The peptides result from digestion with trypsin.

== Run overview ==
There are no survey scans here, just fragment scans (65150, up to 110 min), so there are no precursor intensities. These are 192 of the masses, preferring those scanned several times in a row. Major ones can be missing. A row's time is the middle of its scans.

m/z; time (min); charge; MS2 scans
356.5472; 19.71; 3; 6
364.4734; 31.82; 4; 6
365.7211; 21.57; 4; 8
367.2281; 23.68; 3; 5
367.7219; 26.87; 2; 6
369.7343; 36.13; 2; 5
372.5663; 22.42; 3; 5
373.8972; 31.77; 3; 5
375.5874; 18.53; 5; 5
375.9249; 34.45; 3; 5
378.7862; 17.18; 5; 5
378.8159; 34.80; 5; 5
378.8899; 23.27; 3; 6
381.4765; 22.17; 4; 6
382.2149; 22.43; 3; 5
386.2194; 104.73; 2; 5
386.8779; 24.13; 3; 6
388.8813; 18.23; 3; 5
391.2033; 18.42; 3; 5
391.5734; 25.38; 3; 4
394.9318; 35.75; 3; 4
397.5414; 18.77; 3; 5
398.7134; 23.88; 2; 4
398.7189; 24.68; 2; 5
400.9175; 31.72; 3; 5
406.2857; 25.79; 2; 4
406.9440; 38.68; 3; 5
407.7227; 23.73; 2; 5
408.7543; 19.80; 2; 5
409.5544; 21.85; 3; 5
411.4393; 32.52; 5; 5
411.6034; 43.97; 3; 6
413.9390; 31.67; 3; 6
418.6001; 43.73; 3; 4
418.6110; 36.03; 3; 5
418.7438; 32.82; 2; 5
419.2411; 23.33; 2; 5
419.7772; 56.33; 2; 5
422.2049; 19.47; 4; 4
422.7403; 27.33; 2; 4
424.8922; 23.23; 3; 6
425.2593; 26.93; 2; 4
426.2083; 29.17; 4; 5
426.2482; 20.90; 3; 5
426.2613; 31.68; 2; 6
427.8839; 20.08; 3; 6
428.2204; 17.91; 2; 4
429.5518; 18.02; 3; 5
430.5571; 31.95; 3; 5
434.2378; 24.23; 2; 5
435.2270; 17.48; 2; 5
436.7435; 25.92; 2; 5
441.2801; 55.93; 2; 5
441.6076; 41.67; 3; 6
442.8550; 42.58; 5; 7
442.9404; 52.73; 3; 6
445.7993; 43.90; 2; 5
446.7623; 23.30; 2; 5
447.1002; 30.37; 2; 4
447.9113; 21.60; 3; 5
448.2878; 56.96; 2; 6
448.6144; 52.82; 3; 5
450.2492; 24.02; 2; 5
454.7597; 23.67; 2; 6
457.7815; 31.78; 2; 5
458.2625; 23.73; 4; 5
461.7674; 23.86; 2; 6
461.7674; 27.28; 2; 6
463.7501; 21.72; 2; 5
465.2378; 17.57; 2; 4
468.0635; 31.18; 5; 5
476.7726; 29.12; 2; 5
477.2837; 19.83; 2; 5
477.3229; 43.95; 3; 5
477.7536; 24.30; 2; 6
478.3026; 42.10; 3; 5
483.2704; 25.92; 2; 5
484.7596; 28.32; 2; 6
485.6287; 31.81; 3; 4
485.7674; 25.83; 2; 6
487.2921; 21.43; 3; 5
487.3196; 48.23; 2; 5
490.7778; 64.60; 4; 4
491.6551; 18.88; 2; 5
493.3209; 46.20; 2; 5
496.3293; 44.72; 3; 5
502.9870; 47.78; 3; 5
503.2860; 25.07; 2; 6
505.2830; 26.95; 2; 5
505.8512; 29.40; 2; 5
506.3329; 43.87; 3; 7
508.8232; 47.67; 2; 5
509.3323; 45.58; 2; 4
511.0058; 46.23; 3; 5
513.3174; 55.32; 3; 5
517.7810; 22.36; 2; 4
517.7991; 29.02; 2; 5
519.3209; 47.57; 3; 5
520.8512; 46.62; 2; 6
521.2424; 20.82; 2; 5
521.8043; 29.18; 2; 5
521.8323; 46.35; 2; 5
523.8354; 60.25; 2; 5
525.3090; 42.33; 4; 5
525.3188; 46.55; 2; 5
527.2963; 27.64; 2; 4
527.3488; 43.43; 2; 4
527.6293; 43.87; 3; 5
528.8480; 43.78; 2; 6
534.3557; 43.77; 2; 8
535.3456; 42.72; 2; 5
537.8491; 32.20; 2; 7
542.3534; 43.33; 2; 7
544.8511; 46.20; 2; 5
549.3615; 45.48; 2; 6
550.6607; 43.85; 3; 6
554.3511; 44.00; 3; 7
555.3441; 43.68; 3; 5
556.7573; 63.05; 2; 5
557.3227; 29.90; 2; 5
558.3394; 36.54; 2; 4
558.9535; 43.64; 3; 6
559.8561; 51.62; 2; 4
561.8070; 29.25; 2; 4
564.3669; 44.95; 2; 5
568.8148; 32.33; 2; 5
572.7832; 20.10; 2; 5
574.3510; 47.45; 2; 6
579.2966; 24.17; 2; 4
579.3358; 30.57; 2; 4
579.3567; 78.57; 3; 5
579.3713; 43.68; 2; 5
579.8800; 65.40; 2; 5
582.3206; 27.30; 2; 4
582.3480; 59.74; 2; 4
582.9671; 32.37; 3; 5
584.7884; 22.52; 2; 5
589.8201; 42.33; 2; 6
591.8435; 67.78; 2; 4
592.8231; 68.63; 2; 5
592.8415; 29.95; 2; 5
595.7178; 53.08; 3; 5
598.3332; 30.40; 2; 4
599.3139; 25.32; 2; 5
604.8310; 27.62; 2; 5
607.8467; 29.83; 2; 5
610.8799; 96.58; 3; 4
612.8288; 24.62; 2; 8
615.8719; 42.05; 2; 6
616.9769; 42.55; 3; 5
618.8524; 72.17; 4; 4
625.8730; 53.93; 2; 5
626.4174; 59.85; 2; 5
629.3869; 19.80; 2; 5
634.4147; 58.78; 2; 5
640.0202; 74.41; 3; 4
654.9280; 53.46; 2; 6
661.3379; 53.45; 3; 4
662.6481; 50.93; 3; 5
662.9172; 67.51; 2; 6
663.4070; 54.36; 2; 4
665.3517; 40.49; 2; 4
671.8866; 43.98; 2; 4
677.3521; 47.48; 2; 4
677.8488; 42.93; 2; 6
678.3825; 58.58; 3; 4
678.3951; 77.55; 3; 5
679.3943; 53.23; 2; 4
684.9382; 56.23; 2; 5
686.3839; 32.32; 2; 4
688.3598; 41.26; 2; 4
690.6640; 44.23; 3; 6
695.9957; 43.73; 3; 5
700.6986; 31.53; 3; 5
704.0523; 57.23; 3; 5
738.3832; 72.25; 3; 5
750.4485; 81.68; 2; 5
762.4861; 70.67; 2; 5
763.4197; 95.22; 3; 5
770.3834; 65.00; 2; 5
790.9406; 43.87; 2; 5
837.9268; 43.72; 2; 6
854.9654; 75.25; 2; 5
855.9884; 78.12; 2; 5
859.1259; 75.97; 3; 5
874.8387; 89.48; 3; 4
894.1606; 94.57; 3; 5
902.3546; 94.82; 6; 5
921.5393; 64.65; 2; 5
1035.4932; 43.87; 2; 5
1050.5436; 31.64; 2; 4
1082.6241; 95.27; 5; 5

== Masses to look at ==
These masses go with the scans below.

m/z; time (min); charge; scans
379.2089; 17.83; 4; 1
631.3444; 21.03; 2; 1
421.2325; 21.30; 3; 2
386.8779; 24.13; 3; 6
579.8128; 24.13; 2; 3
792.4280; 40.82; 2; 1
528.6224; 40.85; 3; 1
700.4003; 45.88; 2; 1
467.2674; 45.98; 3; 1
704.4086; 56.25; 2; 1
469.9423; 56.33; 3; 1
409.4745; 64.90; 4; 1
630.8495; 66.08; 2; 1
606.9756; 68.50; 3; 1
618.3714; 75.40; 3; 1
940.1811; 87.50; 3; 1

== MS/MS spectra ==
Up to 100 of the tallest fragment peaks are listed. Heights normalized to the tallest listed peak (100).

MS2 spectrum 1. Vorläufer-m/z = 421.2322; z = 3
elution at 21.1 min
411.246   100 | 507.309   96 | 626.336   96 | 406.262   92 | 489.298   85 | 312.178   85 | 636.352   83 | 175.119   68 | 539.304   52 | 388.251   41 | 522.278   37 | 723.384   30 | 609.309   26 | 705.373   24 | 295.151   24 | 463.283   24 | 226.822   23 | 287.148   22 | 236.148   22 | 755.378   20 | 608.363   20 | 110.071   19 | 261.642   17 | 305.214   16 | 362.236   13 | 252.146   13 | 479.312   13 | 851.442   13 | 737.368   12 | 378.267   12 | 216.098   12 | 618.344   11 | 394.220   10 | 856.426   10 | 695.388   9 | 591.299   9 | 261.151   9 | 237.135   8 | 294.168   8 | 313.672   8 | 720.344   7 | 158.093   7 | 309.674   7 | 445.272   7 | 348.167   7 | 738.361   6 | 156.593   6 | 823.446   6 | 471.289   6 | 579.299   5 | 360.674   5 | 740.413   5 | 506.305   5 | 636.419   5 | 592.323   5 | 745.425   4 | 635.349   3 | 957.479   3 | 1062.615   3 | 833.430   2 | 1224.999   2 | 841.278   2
Identified fragments:
175.119,y_1 +R
312.178,y_2 +H
156.593,y_2(2+)
411.246,y_3 +V
539.304,y_4 +Q
626.336,y_5 +S
313.672,y_5(2+)
755.378,y_6 +E
856.426,y_7 +T
406.262,b_1 +(tmtpro)-T
507.309,b_2 +T
636.352,b_3 +E
723.384,b_4 +S
851.442,b_5 +Q
158.093,y_1-NH3
294.168,y_2-H2O
295.151,y_2-NH3
394.220,y_3-NH3
522.278,y_4-NH3
261.642,y_4-NH3(2+)
609.309,y_5-NH3
737.368,y_6-H2O
489.298,b_2-H2O
618.344,b_3-H2O
705.373,b_4-H2O
833.430,b_5-H2O
378.267,a_1
479.312,a_2
608.363,a_3
695.388,a_4
823.446,a_5
216.098,SQ internal
237.135,VH internal
110.071,imm H
305.214,tag ion
Peptide matches:
1. (tmtpro)-TTESQVHR	almost certain

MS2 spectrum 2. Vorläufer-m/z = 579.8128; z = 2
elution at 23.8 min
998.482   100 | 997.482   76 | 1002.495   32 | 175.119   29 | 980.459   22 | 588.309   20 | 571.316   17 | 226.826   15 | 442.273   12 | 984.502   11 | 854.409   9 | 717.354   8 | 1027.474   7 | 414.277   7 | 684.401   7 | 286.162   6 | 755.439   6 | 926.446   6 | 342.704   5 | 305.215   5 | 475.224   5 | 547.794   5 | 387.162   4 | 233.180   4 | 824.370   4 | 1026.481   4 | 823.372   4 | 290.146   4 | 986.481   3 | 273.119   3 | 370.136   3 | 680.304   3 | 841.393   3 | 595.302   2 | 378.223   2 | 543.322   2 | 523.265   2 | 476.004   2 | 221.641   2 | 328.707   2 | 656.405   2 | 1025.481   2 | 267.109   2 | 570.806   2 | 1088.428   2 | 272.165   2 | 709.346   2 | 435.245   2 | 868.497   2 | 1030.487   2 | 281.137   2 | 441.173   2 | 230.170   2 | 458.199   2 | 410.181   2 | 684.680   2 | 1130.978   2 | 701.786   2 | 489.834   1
Identified fragments:
175.119,y_1 +R
290.146,y_2 +D
475.224,y_4 +AN
588.309,y_5 +L
717.354,y_6 +E
442.273,b_1 +(tmtpro)-H
571.316,b_2 +E
684.401,b_3 +L
755.439,b_4 +A
378.223,b_4(2+)
435.245,b_5(2+) +N
984.502,b_6 +D
273.119,y_2-NH3
387.162,y_3-NH3
458.199,y_4-NH3
414.277,a_1
543.322,a_2
656.405,a_3
570.806,parent-H2O(2+)
305.215,tag ion
Peptide matches:
1. (tmtpro)-HELANDR	almost certain

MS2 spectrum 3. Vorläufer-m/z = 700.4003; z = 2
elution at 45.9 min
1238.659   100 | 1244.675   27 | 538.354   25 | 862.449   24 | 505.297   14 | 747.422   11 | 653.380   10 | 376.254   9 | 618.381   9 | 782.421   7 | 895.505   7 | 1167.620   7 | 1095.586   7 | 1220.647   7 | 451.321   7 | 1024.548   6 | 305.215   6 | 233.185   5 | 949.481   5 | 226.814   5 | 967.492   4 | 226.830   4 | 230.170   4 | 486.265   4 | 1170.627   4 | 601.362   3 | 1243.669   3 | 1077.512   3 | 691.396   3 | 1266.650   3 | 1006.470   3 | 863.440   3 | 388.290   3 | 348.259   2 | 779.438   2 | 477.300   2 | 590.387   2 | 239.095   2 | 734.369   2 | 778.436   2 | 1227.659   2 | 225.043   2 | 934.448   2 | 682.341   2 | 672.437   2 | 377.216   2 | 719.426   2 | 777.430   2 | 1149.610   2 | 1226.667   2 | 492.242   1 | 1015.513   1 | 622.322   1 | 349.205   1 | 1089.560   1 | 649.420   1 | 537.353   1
Identified fragments:
451.321,y_1 +K(tmtpro)
538.354,y_2 +S
653.380,y_3 +D
782.421,y_4 +E
895.505,y_5 +L
1024.548,y_6 +E
376.254,b_1 +(tmtpro)-A
505.297,b_2 +E
618.381,b_3 +L
747.422,b_4 +E
862.449,b_5 +D
949.481,b_6 +S
348.259,a_1
477.300,a_2
590.387,a_3
719.426,a_4
691.396,parent-H2O(2+)
305.215,tag ion
Peptide matches:
1. (tmtpro)-AELEDSK(tmtpro)	almost certain

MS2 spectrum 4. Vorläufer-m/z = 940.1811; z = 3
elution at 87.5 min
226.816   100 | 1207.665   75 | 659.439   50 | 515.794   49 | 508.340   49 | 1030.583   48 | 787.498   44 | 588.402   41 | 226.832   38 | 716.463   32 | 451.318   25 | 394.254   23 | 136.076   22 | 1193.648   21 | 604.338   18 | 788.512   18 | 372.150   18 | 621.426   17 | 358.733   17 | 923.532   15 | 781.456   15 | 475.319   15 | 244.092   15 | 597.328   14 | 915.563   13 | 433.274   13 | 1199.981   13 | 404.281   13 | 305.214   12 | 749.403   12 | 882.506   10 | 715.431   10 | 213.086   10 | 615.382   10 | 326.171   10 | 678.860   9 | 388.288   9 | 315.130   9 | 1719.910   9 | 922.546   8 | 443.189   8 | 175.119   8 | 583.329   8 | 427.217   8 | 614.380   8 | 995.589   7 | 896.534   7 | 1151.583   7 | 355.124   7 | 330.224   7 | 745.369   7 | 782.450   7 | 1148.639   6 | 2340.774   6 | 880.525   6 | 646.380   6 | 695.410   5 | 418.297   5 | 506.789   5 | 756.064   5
Identified fragments:
451.318,y_1 +K(tmtpro)
508.340,y_2 +G
621.426,y_3 +L
781.456,y_4 +C(cam)
882.506,y_5 +T
995.589,y_6 +L
1207.665,y_8 +PD
604.338,y_8(2+)
404.281,b_1 +(tmtpro)-V
475.319,b_2 +A
588.402,b_3 +L
659.439,b_4 +A
716.463,b_5 +G
787.498,b_6 +A
915.563,b_7 +Q
1030.583,b_8 +D
1193.648,b_9 +Y
213.086,PD internal
244.092,QD internal
315.130,AQD internal
326.171,PDL internal
372.150,GAQD internal
427.217,PDLT internal
136.076,imm Y
305.214,tag ion
Peptide matches:
1. (tmtpro)-VALAGAQDYYGVVPDLTC(cam)LGK(tmtpro)	almost certain

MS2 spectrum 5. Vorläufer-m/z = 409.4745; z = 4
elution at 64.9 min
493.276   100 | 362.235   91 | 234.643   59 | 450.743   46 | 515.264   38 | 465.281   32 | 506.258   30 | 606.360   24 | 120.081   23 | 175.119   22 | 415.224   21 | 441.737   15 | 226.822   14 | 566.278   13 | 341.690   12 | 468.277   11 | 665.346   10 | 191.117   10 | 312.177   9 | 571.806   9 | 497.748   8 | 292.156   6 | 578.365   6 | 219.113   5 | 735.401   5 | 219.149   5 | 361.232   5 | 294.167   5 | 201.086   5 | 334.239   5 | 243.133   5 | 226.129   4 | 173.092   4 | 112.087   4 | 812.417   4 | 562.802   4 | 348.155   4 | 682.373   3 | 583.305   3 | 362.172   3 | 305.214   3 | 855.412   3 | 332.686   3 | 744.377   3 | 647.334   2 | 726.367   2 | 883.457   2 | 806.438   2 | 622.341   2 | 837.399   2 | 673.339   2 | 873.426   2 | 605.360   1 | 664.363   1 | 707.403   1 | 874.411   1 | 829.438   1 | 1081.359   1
Identified fragments:
175.119,y_1 +R
468.277,y_3 +HR
234.643,y_3(2+)
583.305,y_4 +D
292.156,y_4(2+)
682.373,y_5 +V
341.690,y_5(2+)
829.438,y_6 +F
415.224,y_6(2+)
450.743,y_7(2+) +A
515.264,y_8(2+) +E
571.806,y_9(2+) +L
362.235,b_1 +(tmtpro)-G
493.276,b_2 +M
606.360,b_3 +L
735.401,b_4 +E
806.438,b_5 +A
226.129,y_3-NH3(2+)
566.278,y_4-NH3
664.363,y_5-H2O
665.346,y_5-NH3
332.686,y_5-H2O(2+)
812.417,y_6-NH3
883.457,y_7-NH3
441.737,y_7-H2O(2+)
506.258,y_8-H2O(2+)
562.802,y_9-H2O(2+)
334.239,a_1
465.281,a_2
578.365,a_3
707.403,a_4
173.092,EA-CO internal
191.117,AF-CO internal
201.086,EA internal
219.113,AF internal
243.133,LE internal
294.167,HR internal
348.155,EAF internal
362.172,FVD internal
112.087,imm R-NH3
120.081,imm F
305.214,tag ion
Peptide matches:
1. (tmtpro)-GMLEAFVDHRR	almost certain

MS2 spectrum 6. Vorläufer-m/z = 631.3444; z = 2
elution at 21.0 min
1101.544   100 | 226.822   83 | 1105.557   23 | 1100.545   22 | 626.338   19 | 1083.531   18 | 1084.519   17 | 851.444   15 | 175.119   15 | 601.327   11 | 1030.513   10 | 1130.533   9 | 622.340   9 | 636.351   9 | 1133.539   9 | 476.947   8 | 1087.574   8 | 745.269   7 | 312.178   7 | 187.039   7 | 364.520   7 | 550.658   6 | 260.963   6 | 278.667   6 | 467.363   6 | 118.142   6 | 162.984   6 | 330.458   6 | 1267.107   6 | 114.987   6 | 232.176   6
Same neutral mass as scan 1, at another charge and at about the same time. Shared peaks include scan 1's b_3, b_5, y_1, y_2 and y_5.
Identified fragments:
175.119,y_1 +R
312.178,y_2 +H
626.338,y_5 +SQV
636.351,b_3 +(tmtpro)-TTE
851.444,b_5 +SQ
1087.574,b_7 +VH
622.340,parent-H2O(2+)
Peptide matches:
1. (tmtpro)-TTESQVHR	highly likely

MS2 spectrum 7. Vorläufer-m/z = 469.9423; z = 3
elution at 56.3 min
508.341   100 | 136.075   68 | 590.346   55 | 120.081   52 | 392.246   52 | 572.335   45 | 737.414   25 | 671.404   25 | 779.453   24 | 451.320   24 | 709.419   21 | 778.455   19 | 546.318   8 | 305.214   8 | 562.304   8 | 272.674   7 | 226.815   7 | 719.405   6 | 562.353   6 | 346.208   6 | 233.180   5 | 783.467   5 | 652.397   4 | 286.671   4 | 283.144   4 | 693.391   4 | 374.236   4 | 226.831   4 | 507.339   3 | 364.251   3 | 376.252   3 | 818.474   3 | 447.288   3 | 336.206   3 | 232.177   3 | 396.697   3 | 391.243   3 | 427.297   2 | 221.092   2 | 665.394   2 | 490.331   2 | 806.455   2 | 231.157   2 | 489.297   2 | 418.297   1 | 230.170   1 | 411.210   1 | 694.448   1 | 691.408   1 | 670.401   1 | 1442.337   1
Identified fragments:
451.320,y_1 +K(tmtpro)
508.341,y_2 +G
671.404,y_3 +Y
336.206,y_3(2+)
818.474,y_4 +F
392.246,b_1 +(tmtpro)-S
489.297,b_2 +P
590.346,b_3 +T
737.414,b_4 +F
490.331,y_2-H2O
572.335,b_3-H2O
719.405,b_4-H2O
364.251,a_1
562.353,a_3
709.419,a_4
221.092,YG internal
120.081,imm F
136.075,imm Y
305.214,tag ion
Peptide matches:
1. (tmtpro)-SPTFYGK(tmtpro)	almost certain

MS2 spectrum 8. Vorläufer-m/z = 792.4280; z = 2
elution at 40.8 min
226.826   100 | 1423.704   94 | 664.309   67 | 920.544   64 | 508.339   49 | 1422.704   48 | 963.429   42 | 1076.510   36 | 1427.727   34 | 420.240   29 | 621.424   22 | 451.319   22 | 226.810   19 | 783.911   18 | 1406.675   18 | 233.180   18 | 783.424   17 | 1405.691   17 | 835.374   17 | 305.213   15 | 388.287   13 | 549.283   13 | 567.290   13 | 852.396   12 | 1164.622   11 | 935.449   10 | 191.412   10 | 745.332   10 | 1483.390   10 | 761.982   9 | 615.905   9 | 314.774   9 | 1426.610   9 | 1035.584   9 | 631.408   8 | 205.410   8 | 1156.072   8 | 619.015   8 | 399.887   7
Identified fragments:
451.319,y_1 +K(tmtpro)
508.339,y_2 +G
621.424,y_3 +I
920.544,y_6 +GNQ
1164.622,y_8 +EN(deam)
420.240,b_1 +(tmtpro)-D
549.283,b_2 +E
664.309,b_3 +N(deam)
835.374,b_5 +GN
963.429,b_6 +Q
1076.510,b_7 +I
783.424,parent-H2O(2+)
783.911,parent-NH3(2+)
305.213,tag ion
Peptide matches:
1. (tmtpro)-DEN(deam)GNQIGK(tmtpro)	almost certain

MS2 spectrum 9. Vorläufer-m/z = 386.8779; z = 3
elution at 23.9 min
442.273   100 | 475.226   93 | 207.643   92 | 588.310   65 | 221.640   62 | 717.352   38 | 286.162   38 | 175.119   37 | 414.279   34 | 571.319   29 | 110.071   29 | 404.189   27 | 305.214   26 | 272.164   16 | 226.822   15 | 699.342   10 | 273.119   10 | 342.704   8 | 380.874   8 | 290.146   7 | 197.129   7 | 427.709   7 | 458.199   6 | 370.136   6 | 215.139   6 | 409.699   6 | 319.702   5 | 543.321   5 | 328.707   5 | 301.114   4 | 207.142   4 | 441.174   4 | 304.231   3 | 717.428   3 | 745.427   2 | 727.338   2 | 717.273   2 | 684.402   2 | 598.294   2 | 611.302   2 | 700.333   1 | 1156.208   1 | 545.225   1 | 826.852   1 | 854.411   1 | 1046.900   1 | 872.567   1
The same neutral mass as scan 2, at another charge and at about the same time. Shared peaks include that scan's b_1, b_2, b_3, y_1, y_2, y_4, y_5 and y_6.
Identified fragments:
175.119,y_1 +R
290.146,y_2 +D
404.189,y_3 +N
475.226,y_4 +A
588.310,y_5 +L
717.352,y_6 +E
442.273,b_1 +(tmtpro)-H
221.640,b_1(2+)
571.319,b_2 +E
286.162,b_2(2+)
684.402,b_3 +L
342.704,b_3(2+)
273.119,y_2-NH3
458.199,y_4-NH3
699.342,y_6-H2O
700.333,y_6-NH3
414.279,a_1
543.321,a_2
380.874,parent-H2O(3+)
301.114,AND internal
110.071,imm H
305.214,tag ion
Peptide matches:
1. (tmtpro)-HELANDR	almost certain

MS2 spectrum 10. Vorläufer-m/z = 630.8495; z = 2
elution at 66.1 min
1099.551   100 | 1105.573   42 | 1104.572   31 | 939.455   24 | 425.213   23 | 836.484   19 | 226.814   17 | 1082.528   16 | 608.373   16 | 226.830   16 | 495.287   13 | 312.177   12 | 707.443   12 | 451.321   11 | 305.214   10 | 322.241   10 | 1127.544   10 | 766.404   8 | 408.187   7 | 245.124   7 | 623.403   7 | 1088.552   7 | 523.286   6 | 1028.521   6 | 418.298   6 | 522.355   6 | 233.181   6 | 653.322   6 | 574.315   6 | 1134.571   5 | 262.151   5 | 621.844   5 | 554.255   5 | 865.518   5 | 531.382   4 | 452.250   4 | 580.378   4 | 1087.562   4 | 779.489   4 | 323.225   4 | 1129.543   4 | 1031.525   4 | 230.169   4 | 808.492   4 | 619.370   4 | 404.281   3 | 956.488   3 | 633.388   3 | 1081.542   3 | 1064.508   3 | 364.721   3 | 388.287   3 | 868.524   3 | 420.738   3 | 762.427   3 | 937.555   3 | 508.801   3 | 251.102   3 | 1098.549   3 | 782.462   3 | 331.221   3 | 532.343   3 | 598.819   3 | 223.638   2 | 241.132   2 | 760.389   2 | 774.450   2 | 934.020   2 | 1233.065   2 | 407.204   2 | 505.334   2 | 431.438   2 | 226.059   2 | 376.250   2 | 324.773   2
Identified fragments:
262.151,y_2 +SR
425.213,y_3 +Y
554.255,y_4 +E
653.322,y_5 +V
766.404,y_6 +L
495.287,b_1 +(tmtpro)-W(kyn)
608.373,b_2 +L
707.443,b_3 +V
836.484,b_4 +E
245.124,y_2-NH3
407.204,y_3-H2O
408.187,y_3-NH3
580.378,a_2
808.492,a_4
621.844,parent-H2O(2+)
305.214,tag ion
Peptide matches:
1. (tmtpro)-W(kyn)LVEYSR	highly likely

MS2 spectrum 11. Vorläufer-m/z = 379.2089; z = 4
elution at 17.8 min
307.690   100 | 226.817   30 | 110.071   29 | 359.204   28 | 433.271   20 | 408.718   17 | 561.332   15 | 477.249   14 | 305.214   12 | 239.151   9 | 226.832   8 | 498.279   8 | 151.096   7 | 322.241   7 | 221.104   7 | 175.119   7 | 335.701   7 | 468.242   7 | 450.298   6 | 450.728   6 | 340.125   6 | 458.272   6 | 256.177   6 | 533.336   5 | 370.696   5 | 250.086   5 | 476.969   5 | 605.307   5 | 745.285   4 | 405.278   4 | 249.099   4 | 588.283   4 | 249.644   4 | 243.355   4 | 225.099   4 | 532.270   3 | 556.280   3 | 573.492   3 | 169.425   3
Identified fragments:
175.119,y_1 +R
359.204,y_3 +PS
307.690,y_5(2+) +VR
408.718,y_7(2+) +SD
477.249,y_8(2+) +H
433.271,b_1 +(tmtpro)-Q
561.332,b_2 +Q
450.728,b_5(2+) +HSD
498.279,y_4-NH3
249.644,y_4-NH3(2+)
468.242,y_8-H2O(2+)
532.270,y_9-H2O(2+)
405.278,a_1
533.336,a_2
225.099,HS internal
256.177,VR internal
340.125,HSD internal
110.071,imm H
305.214,tag ion
Peptide matches:
1. (tmtpro)-QQHSDVRPSR	almost certain

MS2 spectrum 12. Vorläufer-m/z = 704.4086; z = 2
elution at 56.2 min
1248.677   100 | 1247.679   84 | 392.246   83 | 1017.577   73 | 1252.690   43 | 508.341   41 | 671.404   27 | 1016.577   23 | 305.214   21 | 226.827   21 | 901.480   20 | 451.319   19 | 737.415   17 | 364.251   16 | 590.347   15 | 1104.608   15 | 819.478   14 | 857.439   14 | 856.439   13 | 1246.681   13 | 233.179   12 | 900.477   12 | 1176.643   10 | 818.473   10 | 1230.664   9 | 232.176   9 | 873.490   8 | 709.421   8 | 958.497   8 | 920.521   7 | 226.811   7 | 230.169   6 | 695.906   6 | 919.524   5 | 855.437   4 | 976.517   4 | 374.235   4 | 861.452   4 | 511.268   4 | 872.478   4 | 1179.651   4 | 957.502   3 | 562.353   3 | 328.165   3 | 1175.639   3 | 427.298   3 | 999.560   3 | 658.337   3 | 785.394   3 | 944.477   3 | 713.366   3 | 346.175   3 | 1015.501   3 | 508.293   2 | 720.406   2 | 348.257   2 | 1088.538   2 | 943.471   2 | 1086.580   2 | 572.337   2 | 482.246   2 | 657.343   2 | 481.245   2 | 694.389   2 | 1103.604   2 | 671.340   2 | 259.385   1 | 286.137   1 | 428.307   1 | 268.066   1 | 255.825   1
The same neutral mass as scan 7, at another charge and at about the same time. Shared peaks include that scan's b_1, b_3, b_4, y_1, y_2, y_3 and y_4.
Identified fragments:
451.319,y_1 +K(tmtpro)
508.341,y_2 +G
671.404,y_3 +Y
818.473,y_4 +F
919.524,y_5 +T
1016.577,y_6 +P
392.246,b_1 +(tmtpro)-S
590.347,b_3 +PT
737.415,b_4 +F
900.477,b_5 +Y
957.502,b_6 +G
572.337,b_3-H2O
364.251,a_1
562.353,a_3
709.421,a_4
872.478,a_5
328.165,PTF-H2O internal
346.175,PTF internal
305.214,tag ion
Peptide matches:
1. (tmtpro)-SPTFYGK(tmtpro)	almost certain

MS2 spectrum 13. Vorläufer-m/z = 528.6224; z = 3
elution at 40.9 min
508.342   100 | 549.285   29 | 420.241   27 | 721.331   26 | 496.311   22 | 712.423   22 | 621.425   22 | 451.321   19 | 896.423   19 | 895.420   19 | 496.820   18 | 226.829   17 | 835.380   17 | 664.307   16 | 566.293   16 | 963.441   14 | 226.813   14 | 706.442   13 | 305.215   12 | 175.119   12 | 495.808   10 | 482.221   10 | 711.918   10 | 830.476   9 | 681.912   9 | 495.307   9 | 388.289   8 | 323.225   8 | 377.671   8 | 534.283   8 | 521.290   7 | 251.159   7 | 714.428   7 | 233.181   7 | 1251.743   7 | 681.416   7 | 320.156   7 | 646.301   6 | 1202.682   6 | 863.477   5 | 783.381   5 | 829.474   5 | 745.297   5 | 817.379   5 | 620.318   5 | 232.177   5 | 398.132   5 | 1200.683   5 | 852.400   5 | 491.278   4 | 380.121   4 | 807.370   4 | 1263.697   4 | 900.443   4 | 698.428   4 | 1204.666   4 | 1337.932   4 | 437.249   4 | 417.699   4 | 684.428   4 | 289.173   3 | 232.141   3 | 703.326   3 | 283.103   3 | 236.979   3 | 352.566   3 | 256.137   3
The same neutral mass as scan 8, at another charge and at about the same time. Shared peaks include that scan's b_1, b_2, b_3, b_5, b_6, y_1, y_2 and y_3.
Identified fragments:
451.321,y_1 +K(tmtpro)
508.342,y_2 +G
621.425,y_3 +I
420.241,b_1 +(tmtpro)-D
549.285,b_2 +E
664.307,b_3 +N(deam)
721.331,b_4 +G
835.380,b_5 +N
963.441,b_6 +Q
646.301,b_3-H2O
703.326,b_4-H2O
521.290,a_2
305.215,tag ion
Peptide matches:
1. (tmtpro)-DEN(deam)GNQIGK(tmtpro)	almost certain

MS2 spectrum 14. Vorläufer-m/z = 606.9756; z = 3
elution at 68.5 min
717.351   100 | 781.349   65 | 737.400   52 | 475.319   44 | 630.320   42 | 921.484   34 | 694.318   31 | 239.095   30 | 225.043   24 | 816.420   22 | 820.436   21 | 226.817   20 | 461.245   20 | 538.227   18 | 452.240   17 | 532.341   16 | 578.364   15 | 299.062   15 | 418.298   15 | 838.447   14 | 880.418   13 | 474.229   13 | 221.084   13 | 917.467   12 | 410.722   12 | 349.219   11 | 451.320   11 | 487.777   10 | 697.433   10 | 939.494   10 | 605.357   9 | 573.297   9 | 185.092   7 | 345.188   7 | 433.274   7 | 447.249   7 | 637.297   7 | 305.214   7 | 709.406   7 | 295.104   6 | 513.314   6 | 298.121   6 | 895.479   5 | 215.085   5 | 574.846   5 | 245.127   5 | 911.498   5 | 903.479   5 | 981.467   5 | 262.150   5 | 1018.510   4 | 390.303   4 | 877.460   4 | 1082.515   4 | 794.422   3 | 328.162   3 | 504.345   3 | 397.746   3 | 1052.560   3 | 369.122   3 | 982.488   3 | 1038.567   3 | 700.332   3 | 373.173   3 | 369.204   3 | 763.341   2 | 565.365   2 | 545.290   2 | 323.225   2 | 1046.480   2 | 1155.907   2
Identified fragments:
262.150,y_2 +SR
538.227,y_4 +EM(ox)
637.297,y_5 +V
694.318,y_6 +G
781.349,y_7 +S
880.418,y_8 +V
981.467,y_9 +T
1082.515,y_10 +T
418.298,b_1 +(tmtpro)-L
475.319,b_2 +G
737.400,b_4 +MM
838.447,b_5 +T
939.494,b_6 +T
1038.567,b_7 +V
245.127,y_2-NH3
345.188,y_3-CH4SO
474.229,y_4-CH4SO
573.297,y_5-CH4SO
630.320,y_6-CH4SO
717.351,y_7-CH4SO
763.341,y_7-H2O
816.420,y_8-CH4SO
917.467,y_9-CH4SO
1018.510,y_10-CH4SO
820.436,b_5-H2O
921.484,b_6-H2O
390.303,a_1
578.364,a_3
709.406,a_4
911.498,a_6
373.173,SGVE internal
305.214,tag ion
Peptide matches:
1. (tmtpro)-LGMMTTVSGVEM(ox)SR	almost certain

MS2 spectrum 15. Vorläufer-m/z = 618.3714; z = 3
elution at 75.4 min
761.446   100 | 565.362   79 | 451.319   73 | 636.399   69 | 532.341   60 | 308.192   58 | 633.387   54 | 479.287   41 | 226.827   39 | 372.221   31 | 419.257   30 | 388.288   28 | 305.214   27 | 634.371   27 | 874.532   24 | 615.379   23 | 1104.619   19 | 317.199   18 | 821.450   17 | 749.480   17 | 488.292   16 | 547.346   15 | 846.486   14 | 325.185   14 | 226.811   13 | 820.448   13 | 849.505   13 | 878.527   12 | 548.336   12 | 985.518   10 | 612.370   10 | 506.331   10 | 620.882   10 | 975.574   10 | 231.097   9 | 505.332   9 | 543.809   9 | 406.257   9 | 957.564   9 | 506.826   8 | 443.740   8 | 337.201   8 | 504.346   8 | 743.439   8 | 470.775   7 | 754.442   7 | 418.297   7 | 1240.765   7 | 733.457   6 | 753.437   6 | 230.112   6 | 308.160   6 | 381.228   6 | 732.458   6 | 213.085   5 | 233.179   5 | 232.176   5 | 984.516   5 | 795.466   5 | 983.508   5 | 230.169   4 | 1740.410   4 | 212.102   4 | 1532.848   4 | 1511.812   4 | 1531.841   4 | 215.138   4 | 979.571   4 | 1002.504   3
Identified fragments:
451.319,y_1 +K(tmtpro)
565.362,y_2 +N
636.399,y_3 +A
749.480,y_4 +L
878.527,y_5 +E
979.571,y_6 +T
419.257,b_1 +(tmtpro)-N
532.341,b_2 +I
633.387,b_3 +T
761.446,b_4 +Q
874.532,b_5 +L
975.574,b_6 +T
1104.619,b_7 +E
548.336,y_2-NH3
732.458,y_4-NH3
615.379,b_3-H2O
743.439,b_4-H2O
957.564,b_6-H2O
504.346,a_2
612.370,parent-H2O(3+)
212.102,TQ-H2O internal
213.085,TE-H2O internal
215.138,IT internal
230.112,TQ internal
231.097,TE internal
305.214,tag ion
Peptide matches:
1. (tmtpro)-NITQLTELANK(tmtpro)	almost certain

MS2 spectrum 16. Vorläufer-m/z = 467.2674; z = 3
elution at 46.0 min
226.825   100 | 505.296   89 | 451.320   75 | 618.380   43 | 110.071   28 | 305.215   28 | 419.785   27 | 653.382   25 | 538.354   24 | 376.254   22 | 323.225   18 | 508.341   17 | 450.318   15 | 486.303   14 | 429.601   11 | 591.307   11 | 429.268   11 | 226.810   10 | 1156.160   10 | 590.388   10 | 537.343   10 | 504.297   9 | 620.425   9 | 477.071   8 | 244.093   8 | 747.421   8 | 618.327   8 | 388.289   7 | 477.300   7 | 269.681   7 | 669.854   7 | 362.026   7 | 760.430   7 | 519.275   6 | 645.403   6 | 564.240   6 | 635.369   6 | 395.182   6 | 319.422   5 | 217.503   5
The same neutral mass as scan 3, in a different charge state and at about the same time. The peaks in common include that scan's b_1, b_2, b_3, b_4, y_1, y_2 and y_3.
Identified fragments:
451.320,y_1 +K(tmtpro)
538.354,y_2 +S
269.681,y_2(2+)
653.382,y_3 +D
376.254,b_1 +(tmtpro)-A
505.296,b_2 +E
618.380,b_3 +L
747.421,b_4 +E
635.369,y_3-H2O
477.300,a_2
590.388,a_3
305.215,tag ion
Peptide matches:
1. (tmtpro)-AELEDSK(tmtpro)	almost certain

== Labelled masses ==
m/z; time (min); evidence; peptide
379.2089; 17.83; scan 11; (tmtpro)-QQHSDVRPSR
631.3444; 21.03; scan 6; (tmtpro)-TTESQVHR
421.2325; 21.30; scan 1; (tmtpro)-TTESQVHR
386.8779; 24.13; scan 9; (tmtpro)-HELANDR
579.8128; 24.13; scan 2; (tmtpro)-HELANDR
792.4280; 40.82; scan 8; (tmtpro)-DEN(deam)GNQIGK(tmtpro)
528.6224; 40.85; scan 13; (tmtpro)-DEN(deam)GNQIGK(tmtpro)
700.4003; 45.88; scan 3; (tmtpro)-AELEDSK(tmtpro)
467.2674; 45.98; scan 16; (tmtpro)-AELEDSK(tmtpro)
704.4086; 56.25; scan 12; (tmtpro)-SPTFYGK(tmtpro)
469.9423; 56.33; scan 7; (tmtpro)-SPTFYGK(tmtpro)
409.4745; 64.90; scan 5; (tmtpro)-GMLEAFVDHRR
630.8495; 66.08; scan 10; (tmtpro)-W(kyn)LVEYSR
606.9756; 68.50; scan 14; (tmtpro)-LGMMTTVSGVEM(ox)SR
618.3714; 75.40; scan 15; (tmtpro)-NITQLTELANK(tmtpro)
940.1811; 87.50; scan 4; (tmtpro)-VALAGAQDYYGVVPDLTC(cam)LGK(tmtpro)